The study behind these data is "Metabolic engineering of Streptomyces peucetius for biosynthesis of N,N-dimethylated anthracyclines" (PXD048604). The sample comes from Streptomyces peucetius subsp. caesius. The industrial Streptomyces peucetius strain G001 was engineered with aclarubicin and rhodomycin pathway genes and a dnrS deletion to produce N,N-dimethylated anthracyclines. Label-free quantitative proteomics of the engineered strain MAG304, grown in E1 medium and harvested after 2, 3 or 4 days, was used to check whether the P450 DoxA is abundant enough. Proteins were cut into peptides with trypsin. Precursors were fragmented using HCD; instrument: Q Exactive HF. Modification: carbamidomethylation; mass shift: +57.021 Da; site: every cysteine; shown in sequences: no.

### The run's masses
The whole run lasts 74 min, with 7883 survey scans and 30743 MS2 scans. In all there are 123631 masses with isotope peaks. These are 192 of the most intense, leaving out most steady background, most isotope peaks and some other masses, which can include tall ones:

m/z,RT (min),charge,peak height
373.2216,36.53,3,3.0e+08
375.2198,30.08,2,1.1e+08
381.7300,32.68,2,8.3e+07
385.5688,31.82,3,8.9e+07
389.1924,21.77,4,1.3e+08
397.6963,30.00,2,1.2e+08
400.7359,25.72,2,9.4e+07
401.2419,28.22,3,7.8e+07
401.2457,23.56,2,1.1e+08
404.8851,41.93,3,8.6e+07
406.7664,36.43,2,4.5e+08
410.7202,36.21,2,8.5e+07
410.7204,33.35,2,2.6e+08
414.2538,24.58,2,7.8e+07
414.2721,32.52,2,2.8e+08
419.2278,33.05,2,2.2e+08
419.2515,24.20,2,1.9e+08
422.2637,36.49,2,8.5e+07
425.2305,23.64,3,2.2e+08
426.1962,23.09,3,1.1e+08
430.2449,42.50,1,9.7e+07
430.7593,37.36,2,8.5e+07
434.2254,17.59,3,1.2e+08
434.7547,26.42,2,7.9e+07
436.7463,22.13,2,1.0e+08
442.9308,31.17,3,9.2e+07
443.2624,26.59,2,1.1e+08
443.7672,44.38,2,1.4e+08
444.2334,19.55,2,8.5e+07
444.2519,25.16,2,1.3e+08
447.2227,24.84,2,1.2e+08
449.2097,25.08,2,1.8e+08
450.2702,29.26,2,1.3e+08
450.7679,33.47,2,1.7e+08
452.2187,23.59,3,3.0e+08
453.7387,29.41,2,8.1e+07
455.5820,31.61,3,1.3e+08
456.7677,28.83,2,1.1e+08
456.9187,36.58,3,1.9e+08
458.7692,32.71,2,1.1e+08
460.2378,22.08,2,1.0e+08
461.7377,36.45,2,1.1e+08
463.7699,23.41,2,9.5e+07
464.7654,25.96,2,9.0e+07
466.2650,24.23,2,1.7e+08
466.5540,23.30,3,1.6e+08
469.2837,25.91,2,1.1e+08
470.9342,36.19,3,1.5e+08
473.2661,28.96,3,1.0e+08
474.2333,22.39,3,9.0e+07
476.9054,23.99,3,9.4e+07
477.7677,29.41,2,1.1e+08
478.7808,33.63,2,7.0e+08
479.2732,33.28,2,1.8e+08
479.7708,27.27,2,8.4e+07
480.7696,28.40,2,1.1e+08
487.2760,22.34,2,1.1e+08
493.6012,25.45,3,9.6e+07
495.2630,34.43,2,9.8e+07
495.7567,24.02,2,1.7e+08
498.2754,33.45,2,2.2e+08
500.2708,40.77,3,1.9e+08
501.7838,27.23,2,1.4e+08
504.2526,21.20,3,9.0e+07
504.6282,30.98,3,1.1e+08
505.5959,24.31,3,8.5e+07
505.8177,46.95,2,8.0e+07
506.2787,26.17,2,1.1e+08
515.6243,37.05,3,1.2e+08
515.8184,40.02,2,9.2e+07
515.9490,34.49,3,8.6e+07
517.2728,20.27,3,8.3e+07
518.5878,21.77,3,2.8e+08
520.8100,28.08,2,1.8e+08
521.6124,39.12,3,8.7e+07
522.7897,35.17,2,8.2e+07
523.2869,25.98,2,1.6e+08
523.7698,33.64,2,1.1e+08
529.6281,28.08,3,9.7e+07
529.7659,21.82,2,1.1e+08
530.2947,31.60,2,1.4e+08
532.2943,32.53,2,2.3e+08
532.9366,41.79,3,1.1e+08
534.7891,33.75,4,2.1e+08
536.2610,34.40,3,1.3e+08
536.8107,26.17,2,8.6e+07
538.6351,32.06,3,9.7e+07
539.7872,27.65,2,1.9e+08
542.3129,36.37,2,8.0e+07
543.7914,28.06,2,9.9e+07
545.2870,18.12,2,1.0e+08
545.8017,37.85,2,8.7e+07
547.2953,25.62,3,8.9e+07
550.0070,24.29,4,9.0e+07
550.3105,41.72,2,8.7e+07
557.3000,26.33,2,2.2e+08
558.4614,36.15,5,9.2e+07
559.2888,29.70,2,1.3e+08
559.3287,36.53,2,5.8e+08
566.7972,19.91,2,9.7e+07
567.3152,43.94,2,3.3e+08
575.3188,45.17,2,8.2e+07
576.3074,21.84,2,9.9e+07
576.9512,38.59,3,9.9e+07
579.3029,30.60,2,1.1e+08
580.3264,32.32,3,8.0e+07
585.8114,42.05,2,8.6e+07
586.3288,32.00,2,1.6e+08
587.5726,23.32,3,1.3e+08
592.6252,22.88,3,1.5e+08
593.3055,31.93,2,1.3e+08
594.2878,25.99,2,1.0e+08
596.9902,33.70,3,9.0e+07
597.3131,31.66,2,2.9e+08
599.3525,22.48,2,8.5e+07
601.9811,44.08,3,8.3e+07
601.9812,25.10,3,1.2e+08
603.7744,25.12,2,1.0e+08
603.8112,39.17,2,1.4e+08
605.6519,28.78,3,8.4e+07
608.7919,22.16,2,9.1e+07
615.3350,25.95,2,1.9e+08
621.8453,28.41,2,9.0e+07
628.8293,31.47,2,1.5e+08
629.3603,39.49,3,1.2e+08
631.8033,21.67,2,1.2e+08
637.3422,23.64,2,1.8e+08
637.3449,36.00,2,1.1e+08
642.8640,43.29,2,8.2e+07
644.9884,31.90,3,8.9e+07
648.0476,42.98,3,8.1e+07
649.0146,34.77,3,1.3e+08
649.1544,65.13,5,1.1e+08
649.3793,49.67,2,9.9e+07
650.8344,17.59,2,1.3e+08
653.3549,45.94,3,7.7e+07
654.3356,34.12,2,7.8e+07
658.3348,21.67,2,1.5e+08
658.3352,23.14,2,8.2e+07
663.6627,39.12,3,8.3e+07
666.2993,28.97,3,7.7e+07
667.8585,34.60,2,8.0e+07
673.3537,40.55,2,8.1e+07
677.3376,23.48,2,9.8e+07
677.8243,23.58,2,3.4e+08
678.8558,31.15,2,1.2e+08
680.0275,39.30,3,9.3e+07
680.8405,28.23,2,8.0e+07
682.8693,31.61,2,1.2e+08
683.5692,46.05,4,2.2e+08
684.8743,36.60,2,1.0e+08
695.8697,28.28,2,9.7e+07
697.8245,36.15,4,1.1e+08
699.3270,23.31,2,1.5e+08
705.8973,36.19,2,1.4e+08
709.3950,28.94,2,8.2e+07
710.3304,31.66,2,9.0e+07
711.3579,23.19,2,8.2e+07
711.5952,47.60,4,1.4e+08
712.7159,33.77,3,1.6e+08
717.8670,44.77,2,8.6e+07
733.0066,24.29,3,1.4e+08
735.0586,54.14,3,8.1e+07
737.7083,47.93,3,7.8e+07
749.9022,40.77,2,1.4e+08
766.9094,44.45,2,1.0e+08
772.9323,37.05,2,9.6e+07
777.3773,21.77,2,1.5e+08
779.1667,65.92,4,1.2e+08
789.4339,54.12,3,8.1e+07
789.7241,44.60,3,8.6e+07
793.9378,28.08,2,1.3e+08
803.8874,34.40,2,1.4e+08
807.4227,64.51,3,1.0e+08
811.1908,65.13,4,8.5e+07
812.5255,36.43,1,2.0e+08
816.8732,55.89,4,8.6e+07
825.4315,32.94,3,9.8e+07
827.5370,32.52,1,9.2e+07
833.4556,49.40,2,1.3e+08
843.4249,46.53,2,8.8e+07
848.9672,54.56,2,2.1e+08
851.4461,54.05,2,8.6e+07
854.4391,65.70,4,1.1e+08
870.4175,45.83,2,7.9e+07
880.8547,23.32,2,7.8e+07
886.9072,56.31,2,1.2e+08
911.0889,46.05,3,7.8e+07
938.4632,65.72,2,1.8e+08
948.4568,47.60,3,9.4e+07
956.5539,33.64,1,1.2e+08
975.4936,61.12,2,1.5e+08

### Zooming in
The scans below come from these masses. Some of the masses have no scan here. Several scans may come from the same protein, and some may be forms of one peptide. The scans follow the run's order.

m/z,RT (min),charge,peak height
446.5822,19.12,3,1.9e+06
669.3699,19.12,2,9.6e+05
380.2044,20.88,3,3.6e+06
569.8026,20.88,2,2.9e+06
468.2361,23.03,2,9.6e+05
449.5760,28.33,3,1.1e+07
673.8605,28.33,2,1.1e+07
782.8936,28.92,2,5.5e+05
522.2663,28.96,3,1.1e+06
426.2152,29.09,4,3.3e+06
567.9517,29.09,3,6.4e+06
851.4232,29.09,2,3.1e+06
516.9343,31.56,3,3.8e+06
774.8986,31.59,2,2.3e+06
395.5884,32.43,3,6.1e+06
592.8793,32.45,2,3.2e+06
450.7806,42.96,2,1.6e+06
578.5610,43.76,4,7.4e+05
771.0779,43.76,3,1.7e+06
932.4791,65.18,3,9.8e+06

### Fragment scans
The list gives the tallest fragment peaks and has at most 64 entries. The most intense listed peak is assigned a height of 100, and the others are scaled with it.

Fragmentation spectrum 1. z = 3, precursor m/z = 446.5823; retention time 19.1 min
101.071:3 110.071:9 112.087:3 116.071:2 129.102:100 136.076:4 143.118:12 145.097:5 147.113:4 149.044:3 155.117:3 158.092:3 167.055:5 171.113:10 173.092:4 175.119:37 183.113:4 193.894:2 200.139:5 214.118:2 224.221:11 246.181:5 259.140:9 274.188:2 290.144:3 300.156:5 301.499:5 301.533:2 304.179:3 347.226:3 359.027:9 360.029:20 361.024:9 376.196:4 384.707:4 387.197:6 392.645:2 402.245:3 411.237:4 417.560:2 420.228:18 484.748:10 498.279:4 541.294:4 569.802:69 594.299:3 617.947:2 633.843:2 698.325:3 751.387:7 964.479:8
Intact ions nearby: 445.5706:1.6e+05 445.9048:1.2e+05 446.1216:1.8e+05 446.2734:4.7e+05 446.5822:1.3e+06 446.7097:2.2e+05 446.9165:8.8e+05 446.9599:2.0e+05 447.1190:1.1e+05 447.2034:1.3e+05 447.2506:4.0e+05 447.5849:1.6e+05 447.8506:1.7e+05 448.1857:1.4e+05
Likeliest peptide: AKGLEAPQRPDR 0.99
Peak identities:
569.802	y10++
175.119	y1
420.228	y7++
484.748	y8++
751.387	y6-NH3
387.197	y3
200.139	b2
300.156	int. GLE
541.294	y9++
384.707	y6++
376.196	y6-NH3++
183.113	b2-NH3
112.087	imm. R-NH3
158.092	y1-NH3
101.071	imm. Q
594.299	int. PQRPD
290.144	y2
633.843	y11++

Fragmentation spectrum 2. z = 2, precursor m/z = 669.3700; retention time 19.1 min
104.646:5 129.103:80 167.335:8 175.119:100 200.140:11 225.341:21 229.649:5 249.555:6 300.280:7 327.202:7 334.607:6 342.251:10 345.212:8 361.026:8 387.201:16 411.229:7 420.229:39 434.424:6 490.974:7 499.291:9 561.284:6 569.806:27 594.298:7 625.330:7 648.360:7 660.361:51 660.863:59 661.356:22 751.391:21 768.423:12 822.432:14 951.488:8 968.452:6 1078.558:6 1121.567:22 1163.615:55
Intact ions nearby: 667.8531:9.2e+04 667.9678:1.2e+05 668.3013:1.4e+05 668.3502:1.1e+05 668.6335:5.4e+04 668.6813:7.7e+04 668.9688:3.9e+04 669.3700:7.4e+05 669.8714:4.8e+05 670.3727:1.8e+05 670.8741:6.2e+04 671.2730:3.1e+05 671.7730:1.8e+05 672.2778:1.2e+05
Same neutral mass as scan 1, at another charge and at about the same time. The peaks in common include scan 1's b2, y1, y3, y7++ and y10++.
Likeliest peptide: AKGLEAPQRPDR 0.90
Peak identities:
175.119	y1
660.863	precursor-NH3++
1163.615	b11
660.361	precursor-H2O++
420.229	y7++
569.806	y10++
1121.567	y10-NH3
751.391	y6-NH3
387.201	y3
822.432	y7-NH3
768.423	y6
200.140	b2
499.291	b5
411.229	y7-H2O++
561.284	y10-NH3++

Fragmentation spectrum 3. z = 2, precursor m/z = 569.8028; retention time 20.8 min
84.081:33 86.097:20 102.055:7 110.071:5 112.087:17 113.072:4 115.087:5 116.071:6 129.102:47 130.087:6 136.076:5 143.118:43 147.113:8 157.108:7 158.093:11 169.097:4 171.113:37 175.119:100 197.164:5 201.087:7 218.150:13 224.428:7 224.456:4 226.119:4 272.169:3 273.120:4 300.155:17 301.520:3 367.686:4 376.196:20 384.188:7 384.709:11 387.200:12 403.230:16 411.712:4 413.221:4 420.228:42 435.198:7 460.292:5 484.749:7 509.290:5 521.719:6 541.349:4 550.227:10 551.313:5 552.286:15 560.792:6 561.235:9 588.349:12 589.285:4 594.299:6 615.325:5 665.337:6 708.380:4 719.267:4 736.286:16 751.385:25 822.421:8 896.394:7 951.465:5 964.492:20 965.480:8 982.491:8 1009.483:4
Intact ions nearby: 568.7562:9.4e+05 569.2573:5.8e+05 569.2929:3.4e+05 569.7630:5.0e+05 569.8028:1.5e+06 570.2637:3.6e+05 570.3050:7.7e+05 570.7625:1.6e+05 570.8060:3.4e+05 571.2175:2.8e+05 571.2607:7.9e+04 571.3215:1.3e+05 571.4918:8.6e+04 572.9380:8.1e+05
Relative to scan 1, the neutral mass is about 199.13 Da lighter. Shared peaks include that scan's y1, y3, y6++, y7++ and y8++.
Likeliest peptide: GLEAPQRPDR 0.98
Peak identities:
175.119	y1
143.118	a2
420.228	y7++
171.113	b2
751.385	y6-NH3
964.492	b9
86.097	imm. L/I
376.196	y6-NH3++
112.087	imm. R-NH3
300.155	b3
387.200	y3
384.709	y6++
158.093	y1-NH3
822.421	y7-NH3
102.055	imm. E
484.749	y8++
201.087	int. EA
157.108	y1-H2O
560.792	precursor-H2O++
594.299	int. PQRPD
951.465	y8-NH3
169.097	int. AP
226.119	int. PQ
411.712	y7-NH3++
273.120	y2-NH3

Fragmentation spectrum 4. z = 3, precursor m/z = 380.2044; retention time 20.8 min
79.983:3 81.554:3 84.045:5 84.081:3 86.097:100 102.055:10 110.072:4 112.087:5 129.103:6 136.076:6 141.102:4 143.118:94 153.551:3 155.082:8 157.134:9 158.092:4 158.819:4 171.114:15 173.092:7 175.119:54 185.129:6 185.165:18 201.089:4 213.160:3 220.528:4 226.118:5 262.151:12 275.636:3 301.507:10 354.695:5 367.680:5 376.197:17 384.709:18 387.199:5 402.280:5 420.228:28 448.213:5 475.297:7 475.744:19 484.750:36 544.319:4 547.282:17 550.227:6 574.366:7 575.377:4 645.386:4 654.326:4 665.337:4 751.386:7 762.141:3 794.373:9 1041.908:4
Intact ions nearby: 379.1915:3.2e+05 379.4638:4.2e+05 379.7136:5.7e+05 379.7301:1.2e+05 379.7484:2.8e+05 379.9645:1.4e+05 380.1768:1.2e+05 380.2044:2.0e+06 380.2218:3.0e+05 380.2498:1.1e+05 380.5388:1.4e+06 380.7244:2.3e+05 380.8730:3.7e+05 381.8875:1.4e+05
Same neutral mass as scan 3, at another charge and at about the same time. Shared peaks include scan 3's b2, y1, y3, y6++, y7++ and y8++.
Likeliest peptide: GLEAPQRPDR 0.99
Peak identities:
86.097	imm. L/I
143.118	a2
175.119	y1
484.750	y8++
420.228	y7++
475.744	y8-H2O++
384.709	y6++
376.197	y6-NH3++
171.114	b2
102.055	imm. E
751.386	y6-NH3
173.092	int. EA-CO
387.199	y3
112.087	imm. R-NH3
226.118	int. PQ
84.045	imm. E-H2O
158.092	y1-NH3
654.326	y5-NH3
201.089	int. EA

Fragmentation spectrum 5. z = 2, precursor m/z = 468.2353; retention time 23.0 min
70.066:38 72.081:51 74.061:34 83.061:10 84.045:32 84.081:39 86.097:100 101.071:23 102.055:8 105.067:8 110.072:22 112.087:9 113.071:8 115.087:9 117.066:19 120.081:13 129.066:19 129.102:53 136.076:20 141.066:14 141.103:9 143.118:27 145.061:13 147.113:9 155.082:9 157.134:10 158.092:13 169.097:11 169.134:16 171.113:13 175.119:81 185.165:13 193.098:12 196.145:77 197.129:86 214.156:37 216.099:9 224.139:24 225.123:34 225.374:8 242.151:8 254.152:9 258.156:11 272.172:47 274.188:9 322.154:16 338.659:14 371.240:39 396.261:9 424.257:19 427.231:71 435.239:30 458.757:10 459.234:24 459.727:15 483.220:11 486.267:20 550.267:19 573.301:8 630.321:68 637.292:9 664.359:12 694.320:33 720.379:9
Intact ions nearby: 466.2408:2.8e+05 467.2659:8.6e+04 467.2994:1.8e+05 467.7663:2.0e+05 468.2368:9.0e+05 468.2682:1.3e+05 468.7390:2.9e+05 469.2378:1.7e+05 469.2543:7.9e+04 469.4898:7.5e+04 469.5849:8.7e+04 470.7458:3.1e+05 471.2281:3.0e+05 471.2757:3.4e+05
Likeliest peptide: QLGSDIM[Oxidation]R 0.99
Peak identities:
86.097	imm. L/I
175.119	y1
630.321	y6-CH4SO
371.240	y3-CH4SO
214.156	a2
225.123	b2-NH3
694.320	y6
84.045	imm. Q-NH3
435.239	y3
224.139	b2-H2O
459.234	precursor-H2O++
101.071	a1
486.267	y4-CH4SO
550.267	y4
322.154	y2
338.659	y6-H2O++
158.092	y1-NH3
483.220	b5-H2O
258.156	y2-CH4SO
112.087	imm. R-NH3
637.292	y5
573.301	y5-CH4SO
242.151	b2

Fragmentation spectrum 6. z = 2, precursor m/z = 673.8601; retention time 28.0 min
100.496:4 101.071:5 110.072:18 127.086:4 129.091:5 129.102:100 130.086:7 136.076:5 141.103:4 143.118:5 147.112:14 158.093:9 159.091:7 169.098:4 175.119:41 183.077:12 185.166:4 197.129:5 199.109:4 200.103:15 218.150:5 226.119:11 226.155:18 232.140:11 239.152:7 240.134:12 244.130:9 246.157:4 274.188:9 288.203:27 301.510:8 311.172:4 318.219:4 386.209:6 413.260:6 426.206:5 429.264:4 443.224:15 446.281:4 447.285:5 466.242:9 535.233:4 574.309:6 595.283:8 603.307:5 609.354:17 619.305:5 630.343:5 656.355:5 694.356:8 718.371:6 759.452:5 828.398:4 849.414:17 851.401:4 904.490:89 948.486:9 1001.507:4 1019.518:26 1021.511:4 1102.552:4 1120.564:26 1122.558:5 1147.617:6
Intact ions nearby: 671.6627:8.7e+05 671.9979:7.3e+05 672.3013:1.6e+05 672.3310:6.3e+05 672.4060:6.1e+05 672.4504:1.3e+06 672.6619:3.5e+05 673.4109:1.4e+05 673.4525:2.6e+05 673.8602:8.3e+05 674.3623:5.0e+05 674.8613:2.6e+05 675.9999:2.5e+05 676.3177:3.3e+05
Likeliest peptide: AQKDPLVEYQR 0.99
Peak identities:
904.490	y7
175.119	y1
1019.518	y8
443.224	b4
200.103	b2
183.077	b2-NH3
158.093	y1-NH3
466.242	y3
694.356	y5
595.283	y4
1147.617	y9
574.309	y9++
101.071	imm. Q
136.076	imm. Y
1001.507	y8-H2O
311.172	b3-NH3

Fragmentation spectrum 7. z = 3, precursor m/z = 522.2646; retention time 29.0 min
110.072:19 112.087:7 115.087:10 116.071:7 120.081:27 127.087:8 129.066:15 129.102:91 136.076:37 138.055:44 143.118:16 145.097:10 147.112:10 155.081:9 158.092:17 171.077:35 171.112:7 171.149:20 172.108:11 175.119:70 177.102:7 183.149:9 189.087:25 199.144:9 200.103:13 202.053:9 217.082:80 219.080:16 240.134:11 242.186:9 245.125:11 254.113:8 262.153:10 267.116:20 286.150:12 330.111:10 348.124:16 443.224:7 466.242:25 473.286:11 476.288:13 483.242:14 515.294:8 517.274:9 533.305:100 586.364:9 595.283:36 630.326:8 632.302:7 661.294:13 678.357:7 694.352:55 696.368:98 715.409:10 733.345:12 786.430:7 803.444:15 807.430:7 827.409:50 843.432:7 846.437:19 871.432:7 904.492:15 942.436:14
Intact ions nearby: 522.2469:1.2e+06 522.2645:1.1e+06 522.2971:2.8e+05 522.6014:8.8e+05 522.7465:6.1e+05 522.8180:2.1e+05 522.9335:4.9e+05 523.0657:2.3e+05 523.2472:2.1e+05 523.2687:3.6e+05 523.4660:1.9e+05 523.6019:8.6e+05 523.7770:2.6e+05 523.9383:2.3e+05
Compared with scan 6, this peptide measures about 218.07 Da heavier. Recurring here: that scan's y1, y3, y4, y5 and y7. Moved by the same mass: that scan's b4 to 661.294 (b6 here).
Likeliest peptide: AM[Oxidation]AQKDPLVEYQR 0.99
Peak identities:
175.119	y1
694.352	y5
136.076	imm. Y
595.283	y4
466.242	y3
158.092	y1-NH3
219.080	b2
904.492	y7
661.294	b6
286.150	y2-NH3
155.081	b2-CH4SO
871.432	b8
443.224	int. AQKD
807.430	y6
112.087	imm. R-NH3

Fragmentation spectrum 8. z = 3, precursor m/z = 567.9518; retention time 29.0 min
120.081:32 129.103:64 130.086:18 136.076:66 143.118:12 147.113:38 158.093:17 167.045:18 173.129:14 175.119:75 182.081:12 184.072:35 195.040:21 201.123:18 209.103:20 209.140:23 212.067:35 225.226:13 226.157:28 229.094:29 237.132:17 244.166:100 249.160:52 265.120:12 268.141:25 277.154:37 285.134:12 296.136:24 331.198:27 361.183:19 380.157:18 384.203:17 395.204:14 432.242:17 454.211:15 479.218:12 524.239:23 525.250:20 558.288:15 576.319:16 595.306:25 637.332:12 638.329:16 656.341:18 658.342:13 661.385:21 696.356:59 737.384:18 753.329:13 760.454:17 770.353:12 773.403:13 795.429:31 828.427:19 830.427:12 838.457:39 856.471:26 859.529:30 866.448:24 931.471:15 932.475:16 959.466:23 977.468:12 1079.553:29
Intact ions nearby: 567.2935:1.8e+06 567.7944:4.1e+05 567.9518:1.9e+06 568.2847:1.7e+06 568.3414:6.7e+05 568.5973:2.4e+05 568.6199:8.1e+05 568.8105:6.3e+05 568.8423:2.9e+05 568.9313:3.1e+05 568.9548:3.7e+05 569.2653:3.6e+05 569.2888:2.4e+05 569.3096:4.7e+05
Likeliest peptide: NNSAHVFHVTYTSPK 0.99
Peak identities:
244.166	y2
136.076	imm. Y
129.103	y1-H2O
696.356	y6
147.113	y1
212.067	b2-NH3
120.081	imm. F
795.429	y7
1079.553	y9
229.094	b2
226.157	y2-H2O
331.198	y3
595.306	y5
296.136	int. SAH
737.384	y13++
130.086	y1-NH3
384.203	int. HVF
432.242	y4
932.475	y8
454.211	b8++
395.204	int. SAHV
658.342	y11++
753.329	b7-NH3
770.353	b7

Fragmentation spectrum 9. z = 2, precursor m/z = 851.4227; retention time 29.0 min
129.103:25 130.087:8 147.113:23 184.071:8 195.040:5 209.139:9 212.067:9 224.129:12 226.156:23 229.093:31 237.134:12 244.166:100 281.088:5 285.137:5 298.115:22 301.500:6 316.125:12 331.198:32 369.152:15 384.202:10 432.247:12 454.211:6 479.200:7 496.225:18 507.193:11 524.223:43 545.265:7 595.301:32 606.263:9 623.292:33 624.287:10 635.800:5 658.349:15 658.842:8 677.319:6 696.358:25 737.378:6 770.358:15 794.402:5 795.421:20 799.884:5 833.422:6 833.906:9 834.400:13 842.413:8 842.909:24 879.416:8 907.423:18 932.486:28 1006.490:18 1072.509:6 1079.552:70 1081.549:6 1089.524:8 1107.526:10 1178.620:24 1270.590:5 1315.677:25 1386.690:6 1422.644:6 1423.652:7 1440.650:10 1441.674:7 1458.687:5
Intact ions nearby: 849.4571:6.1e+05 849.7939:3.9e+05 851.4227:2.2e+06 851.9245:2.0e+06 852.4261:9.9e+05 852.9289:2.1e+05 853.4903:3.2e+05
The same neutral mass as scan 8, in a different charge state and at about the same time. Shared peaks include that scan's y4, y5, y6, y7, y8, y9, y11++ and y13++.
Likeliest peptide: NNSAHVFHVTYTSPK 0.99
Peak identities:
244.166	y2
1079.552	y9
524.223	b5
623.292	b6
331.198	y3
595.301	y5
229.093	b2
932.486	y8
129.103	y1-H2O
696.358	y6
1315.677	y11
842.909	precursor-NH3++
1178.620	y10
226.156	y2-H2O
147.113	y1
298.115	b3-H2O
795.421	y7
907.423	b8
496.225	a5
1006.490	b9
770.358	b7
658.349	y11++
369.152	b4-H2O
432.247	y4
316.125	b3
237.134	int. HV
507.193	b5-NH3
384.202	int. HVF
1440.650	b13-H2O
1107.526	b10
209.139	int. HV-CO
606.263	b6-NH3
212.067	b2-NH3
842.413	precursor-H2O++
130.087	y1-NH3
1089.524	b10-H2O
545.265	b10-H2O++
737.378	y13++
677.319	b12-H2O++
454.211	b8++
285.137	int. FH
1458.687	b13
1270.590	b11
794.402	y14++
635.800	b11++

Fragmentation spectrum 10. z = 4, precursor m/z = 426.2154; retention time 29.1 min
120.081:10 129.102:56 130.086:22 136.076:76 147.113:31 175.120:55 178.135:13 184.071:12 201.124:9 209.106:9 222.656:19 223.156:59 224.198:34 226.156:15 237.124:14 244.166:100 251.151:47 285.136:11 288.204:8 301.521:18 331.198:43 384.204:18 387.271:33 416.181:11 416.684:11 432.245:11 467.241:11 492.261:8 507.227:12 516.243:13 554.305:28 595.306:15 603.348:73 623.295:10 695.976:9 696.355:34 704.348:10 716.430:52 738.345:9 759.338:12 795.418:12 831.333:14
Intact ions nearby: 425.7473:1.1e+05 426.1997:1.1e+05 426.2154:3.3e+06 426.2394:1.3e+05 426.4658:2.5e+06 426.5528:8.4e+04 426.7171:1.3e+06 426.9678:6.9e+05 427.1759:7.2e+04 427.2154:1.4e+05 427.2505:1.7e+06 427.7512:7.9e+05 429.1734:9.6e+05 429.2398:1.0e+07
Same neutral mass as scan 8, at another charge and at about the same time. The peaks in common include scan 8's y1, y2, y3, y4, y5, y6 and y7.
Likeliest peptide: NNSAHVFHVTYTSPK 0.99
Peak identities:
244.166	y2
136.076	imm. Y
129.102	y1-H2O
331.198	y3
696.355	y6
147.113	y1
130.086	y1-NH3
384.204	int. HVF
595.306	y5
226.156	y2-H2O
795.418	y7
432.245	y4
120.081	imm. F
623.295	b6

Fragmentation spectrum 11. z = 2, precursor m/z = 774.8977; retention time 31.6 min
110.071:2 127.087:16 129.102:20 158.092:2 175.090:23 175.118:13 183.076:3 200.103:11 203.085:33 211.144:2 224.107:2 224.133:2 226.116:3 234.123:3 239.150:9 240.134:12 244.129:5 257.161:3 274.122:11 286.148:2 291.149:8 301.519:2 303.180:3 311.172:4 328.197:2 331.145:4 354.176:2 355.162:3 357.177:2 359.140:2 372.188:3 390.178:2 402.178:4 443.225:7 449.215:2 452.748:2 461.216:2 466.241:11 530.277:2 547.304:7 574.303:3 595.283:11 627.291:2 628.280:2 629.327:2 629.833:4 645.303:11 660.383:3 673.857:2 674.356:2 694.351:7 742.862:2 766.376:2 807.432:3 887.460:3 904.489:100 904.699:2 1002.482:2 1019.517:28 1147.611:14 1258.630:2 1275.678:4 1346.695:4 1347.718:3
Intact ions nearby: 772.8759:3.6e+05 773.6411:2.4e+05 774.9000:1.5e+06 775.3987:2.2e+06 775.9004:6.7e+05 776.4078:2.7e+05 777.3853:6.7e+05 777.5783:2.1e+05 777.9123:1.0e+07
Compared with scan 7, the neutral mass is about 15.99 Da lighter. Shared peaks include that scan's y1, y3, y4, y5, y6 and y7. Shifted by that mass: that scan's b2 to 203.085, b6 to 645.303.
Likeliest peptide: AMAQKDPLVEYQR 0.99
Peak identities:
904.489	y7
203.085	b2
1019.517	y8
175.090	a2
1147.611	y9
175.118	y1
274.122	b3
595.283	y4
466.241	y3
645.303	b6
200.103	int. AQ
694.351	y5
443.225	int. AQKD
244.129	int. KD
1275.678	y10
1346.695	y11
331.145	int. MAQ
402.178	b4
303.180	y2
574.303	y9++
887.460	y7-NH3
372.188	int. QKD
257.161	int. QK
807.432	y6
627.291	b6-H2O
628.280	b6-NH3
674.356	y11++ isotope
629.327	y10-H2O++
328.197	int. AQK
530.277	b5
1002.482	y8-NH3
158.092	y1-NH3
286.148	y2-NH3
766.376	precursor-NH3++
673.857	y11++
211.144	int. PL
452.748	y7++
449.215	y3-NH3

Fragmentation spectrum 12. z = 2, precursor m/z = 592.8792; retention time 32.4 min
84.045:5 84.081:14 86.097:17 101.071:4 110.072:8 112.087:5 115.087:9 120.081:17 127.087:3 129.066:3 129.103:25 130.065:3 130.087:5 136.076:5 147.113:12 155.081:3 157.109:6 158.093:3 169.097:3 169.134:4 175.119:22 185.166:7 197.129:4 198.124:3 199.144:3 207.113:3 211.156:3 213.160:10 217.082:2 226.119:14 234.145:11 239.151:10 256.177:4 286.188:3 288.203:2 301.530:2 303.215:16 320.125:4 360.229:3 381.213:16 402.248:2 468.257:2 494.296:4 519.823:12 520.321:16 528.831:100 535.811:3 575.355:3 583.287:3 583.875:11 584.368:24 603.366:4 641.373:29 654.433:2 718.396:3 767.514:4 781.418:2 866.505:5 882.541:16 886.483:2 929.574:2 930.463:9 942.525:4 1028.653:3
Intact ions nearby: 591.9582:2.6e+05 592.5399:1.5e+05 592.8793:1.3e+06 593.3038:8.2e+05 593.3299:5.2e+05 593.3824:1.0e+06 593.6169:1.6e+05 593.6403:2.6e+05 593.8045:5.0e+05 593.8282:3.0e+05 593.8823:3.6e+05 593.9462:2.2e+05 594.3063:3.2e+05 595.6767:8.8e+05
Likeliest peptide: RVVLSVLDRK 0.99
Peak identities:
129.103	y1-H2O
584.368	precursor-NH3++
86.097	imm. L/I
882.541	b8
303.215	y2
84.081	imm. K-NH3
147.113	y1
519.823	b9++
583.875	precursor-H2O++
239.151	b2-NH3
130.087	y1-NH3
112.087	imm. R-NH3
256.177	b2
767.514	b7
1028.653	y9
286.188	y2-NH3
654.433	b6
929.574	y8
Apparently also in the isolation window: VRPDDVVMVR, 2+, precursor 593.33. Ions: y1 175.119, b4 468.257, b5 583.287, y5 603.366, y6 718.396, b7 781.418

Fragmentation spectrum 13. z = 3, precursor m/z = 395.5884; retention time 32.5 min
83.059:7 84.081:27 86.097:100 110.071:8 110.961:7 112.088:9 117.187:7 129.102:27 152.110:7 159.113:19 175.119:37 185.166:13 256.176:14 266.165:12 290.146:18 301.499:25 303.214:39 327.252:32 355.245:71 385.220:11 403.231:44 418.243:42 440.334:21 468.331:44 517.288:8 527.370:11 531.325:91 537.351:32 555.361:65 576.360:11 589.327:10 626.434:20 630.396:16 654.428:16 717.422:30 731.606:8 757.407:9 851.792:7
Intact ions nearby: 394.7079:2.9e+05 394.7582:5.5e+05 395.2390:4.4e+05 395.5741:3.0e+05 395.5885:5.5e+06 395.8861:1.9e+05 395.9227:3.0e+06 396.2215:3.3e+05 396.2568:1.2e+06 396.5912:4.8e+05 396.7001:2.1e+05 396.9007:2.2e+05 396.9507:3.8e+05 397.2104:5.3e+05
Same neutral mass as scan 12, at another charge and at about the same time. The peaks in common include that scan's b2, b6 and y2.
Likeliest peptide: RVVLSVLDRK 0.99
Peak identities:
86.097	imm. L/I
531.325	y4
355.245	b3
555.361	b5
468.331	b4
418.243	y3
303.214	y2
537.351	b5-H2O
327.252	a3
717.422	y6
129.102	y1-H2O
84.081	imm. K-NH3
440.334	a4
626.434	a6
654.428	b6
630.396	y5
256.176	b2
266.165	y4++
385.220	int. LDR
527.370	a5
112.088	imm. R-NH3
152.110	y2++

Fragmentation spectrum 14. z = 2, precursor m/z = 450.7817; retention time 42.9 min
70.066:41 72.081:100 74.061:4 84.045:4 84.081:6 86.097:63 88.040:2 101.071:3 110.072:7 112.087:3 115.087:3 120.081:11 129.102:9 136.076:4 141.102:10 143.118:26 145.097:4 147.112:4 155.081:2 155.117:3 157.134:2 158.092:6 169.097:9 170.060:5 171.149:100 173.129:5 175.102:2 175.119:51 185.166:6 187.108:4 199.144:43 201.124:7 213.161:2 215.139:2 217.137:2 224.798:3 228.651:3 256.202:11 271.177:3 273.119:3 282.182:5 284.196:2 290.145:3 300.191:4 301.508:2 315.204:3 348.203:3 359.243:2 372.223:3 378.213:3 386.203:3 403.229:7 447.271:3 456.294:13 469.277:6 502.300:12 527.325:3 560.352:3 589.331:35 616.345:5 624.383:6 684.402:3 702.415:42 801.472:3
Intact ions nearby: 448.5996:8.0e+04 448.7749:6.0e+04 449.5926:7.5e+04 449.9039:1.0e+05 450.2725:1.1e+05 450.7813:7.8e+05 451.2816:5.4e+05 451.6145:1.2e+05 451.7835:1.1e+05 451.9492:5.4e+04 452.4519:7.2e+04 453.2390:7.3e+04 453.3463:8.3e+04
Likeliest peptide: VVLSVLDR 0.99
Peak identities:
171.149	a2
72.081	imm. V
86.097	imm. L/I
175.119	y1
199.144	b2
702.415	y6
589.331	y5
502.300	y4
169.097	int. SV-H2O
403.229	y3
201.124	int. LS
185.166	int. VL-CO
158.092	y1-NH3
282.182	int. VLS-H2O
173.129	int. LS-CO
187.108	int. SV
300.191	int. VLS
684.402	y6-H2O
112.087	imm. R-NH3
290.145	y2
801.472	y7
386.203	y3-NH3
273.119	y2-NH3
213.161	int. VL
88.040	imm. D
Apparently also in the isolation window: PLHVLPAPAPALR, 3+, precursor 451.28. Ions: b3 348.203, y3 359.243, b4 447.271, y4 456.294, y6 624.383

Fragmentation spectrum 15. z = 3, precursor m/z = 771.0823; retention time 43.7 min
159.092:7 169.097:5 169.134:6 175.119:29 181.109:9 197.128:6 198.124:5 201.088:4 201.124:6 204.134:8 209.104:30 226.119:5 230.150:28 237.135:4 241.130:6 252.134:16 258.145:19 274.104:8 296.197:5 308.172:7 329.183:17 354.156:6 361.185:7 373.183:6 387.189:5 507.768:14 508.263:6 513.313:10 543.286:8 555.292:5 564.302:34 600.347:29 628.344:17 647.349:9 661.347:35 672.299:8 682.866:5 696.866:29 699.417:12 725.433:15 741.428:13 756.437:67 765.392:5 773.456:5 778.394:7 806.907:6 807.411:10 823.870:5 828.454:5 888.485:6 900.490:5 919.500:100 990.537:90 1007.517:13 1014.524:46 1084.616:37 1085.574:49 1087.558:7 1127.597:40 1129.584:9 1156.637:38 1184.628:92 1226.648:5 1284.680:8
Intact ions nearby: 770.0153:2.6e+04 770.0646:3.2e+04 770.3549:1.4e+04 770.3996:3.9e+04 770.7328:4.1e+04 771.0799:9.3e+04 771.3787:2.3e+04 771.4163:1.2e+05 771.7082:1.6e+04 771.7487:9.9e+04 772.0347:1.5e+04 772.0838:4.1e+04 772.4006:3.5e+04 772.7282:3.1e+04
Likeliest peptide: TRDVGVLSADAVHAYGVSGPIAR 0.99
Peak identities:
919.500	y9
1184.628	b12
990.537	y10
756.437	y8
1014.524	b10
1127.597	y11
1156.637	a12
661.347	b13++
564.302	y11++
209.104	int. HA
175.119	y1
696.866	b14++
600.347	y6
628.344	b6
507.768	b10++
741.428	b7
699.417	y7
513.313	y5
807.411	b16++ isotope
181.109	int. HA-CO
274.104	int. SAD
543.286	b11++
308.172	int. AVH
778.394	b15++
373.183	b3
806.907	b16++
201.124	int. LS
241.130	b2-NH3
555.292	y11-H2O++
387.189	int. LSAD
828.454	b8
237.135	int. VH

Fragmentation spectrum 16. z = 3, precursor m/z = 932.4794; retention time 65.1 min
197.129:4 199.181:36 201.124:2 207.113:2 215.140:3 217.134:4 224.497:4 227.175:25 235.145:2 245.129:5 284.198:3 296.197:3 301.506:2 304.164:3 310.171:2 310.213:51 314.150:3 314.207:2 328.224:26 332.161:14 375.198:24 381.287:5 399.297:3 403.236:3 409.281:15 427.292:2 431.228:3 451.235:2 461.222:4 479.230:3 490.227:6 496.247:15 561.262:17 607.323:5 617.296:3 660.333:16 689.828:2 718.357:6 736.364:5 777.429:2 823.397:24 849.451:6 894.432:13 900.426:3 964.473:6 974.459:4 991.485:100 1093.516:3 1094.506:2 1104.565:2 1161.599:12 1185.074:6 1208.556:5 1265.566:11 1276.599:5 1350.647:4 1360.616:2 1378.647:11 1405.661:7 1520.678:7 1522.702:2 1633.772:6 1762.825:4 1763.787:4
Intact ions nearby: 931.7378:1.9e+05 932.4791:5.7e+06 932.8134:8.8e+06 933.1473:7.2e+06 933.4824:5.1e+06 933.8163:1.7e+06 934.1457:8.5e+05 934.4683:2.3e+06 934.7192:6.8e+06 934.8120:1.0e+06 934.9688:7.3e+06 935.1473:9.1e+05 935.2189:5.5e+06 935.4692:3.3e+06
Likeliest peptide: LITVPFSFKEIDEDGLPAYVADGE[Methyl]R 0.65 / LITVPFSFKEIDEDGLPAYVAD[Methyl]GER 0.10 / LITVPFSFKEIDEDGLPAYVADGER[Methyl] 0.05
The peaks do not settle the modification site.
Peak identities (top candidate):
991.485	y9
310.213	b3-H2O
199.181	a2
328.224	b3
227.175	b2
375.198	y3
823.397	y7
561.262	y5
660.333	y6
496.247	y9++
409.281	b4-H2O
332.161	int. PFS
894.432	y8
1161.599	y11
1520.678	y14
1405.661	y13
490.227	y4
1633.772	y15
1185.074	y21++
245.129	int. PF
607.323	int. PFSFK
736.364	int. PFSFKE
1762.825	y16
217.134	int. PF-CO
974.459	y9-NH3
197.129	int. VP
314.150	int. PFS-H2O
479.230	int. PFSF
617.296	int. PAYVAD
215.140	int. IT
399.297	a4
431.228	int. VPFS
296.197	int. ITV-H2O
314.207	int. ITV
427.292	b4
1104.565	y10
201.124	int. TV

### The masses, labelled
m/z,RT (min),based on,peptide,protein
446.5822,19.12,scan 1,AKGLEAPQRPDR,secA
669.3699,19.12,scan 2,AKGLEAPQRPDR,secA
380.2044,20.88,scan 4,GLEAPQRPDR,secA
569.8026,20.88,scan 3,GLEAPQRPDR,secA
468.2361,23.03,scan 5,QLGSDIM[Oxidation]R,secA
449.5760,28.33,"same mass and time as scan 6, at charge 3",AQKDPLVEYQR,secA
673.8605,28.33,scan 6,AQKDPLVEYQR,secA
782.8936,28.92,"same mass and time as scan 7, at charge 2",AM[Oxidation]AQKDPLVEYQR,secA
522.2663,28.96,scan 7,AM[Oxidation]AQKDPLVEYQR,secA
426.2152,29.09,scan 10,NNSAHVFHVTYTSPK,-
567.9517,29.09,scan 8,NNSAHVFHVTYTSPK,-
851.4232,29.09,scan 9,NNSAHVFHVTYTSPK,-
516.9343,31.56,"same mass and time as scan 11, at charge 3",AMAQKDPLVEYQR,secA
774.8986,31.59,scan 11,AMAQKDPLVEYQR,secA
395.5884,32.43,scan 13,RVVLSVLDRK,secA
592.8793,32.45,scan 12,RVVLSVLDRK,secA
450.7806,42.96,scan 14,VVLSVLDR,secA
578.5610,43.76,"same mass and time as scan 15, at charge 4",TRDVGVLSADAVHAYGVSGPIAR,-
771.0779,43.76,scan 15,TRDVGVLSADAVHAYGVSGPIAR,-
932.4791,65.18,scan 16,LITVPFSFKEIDEDGLPAYVADGE[Methyl]R (site uncertain),-

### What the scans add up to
- Scans 1, 2, 3, 4, 5, 6, 7, 11, 12, 13 and 14: 7 peptides of Protein translocase subunit SecA (secA, A0ABY6I8V9). These scans cover residues 762-769, 774-783, 802-814 and 876-887 of its 938 residues.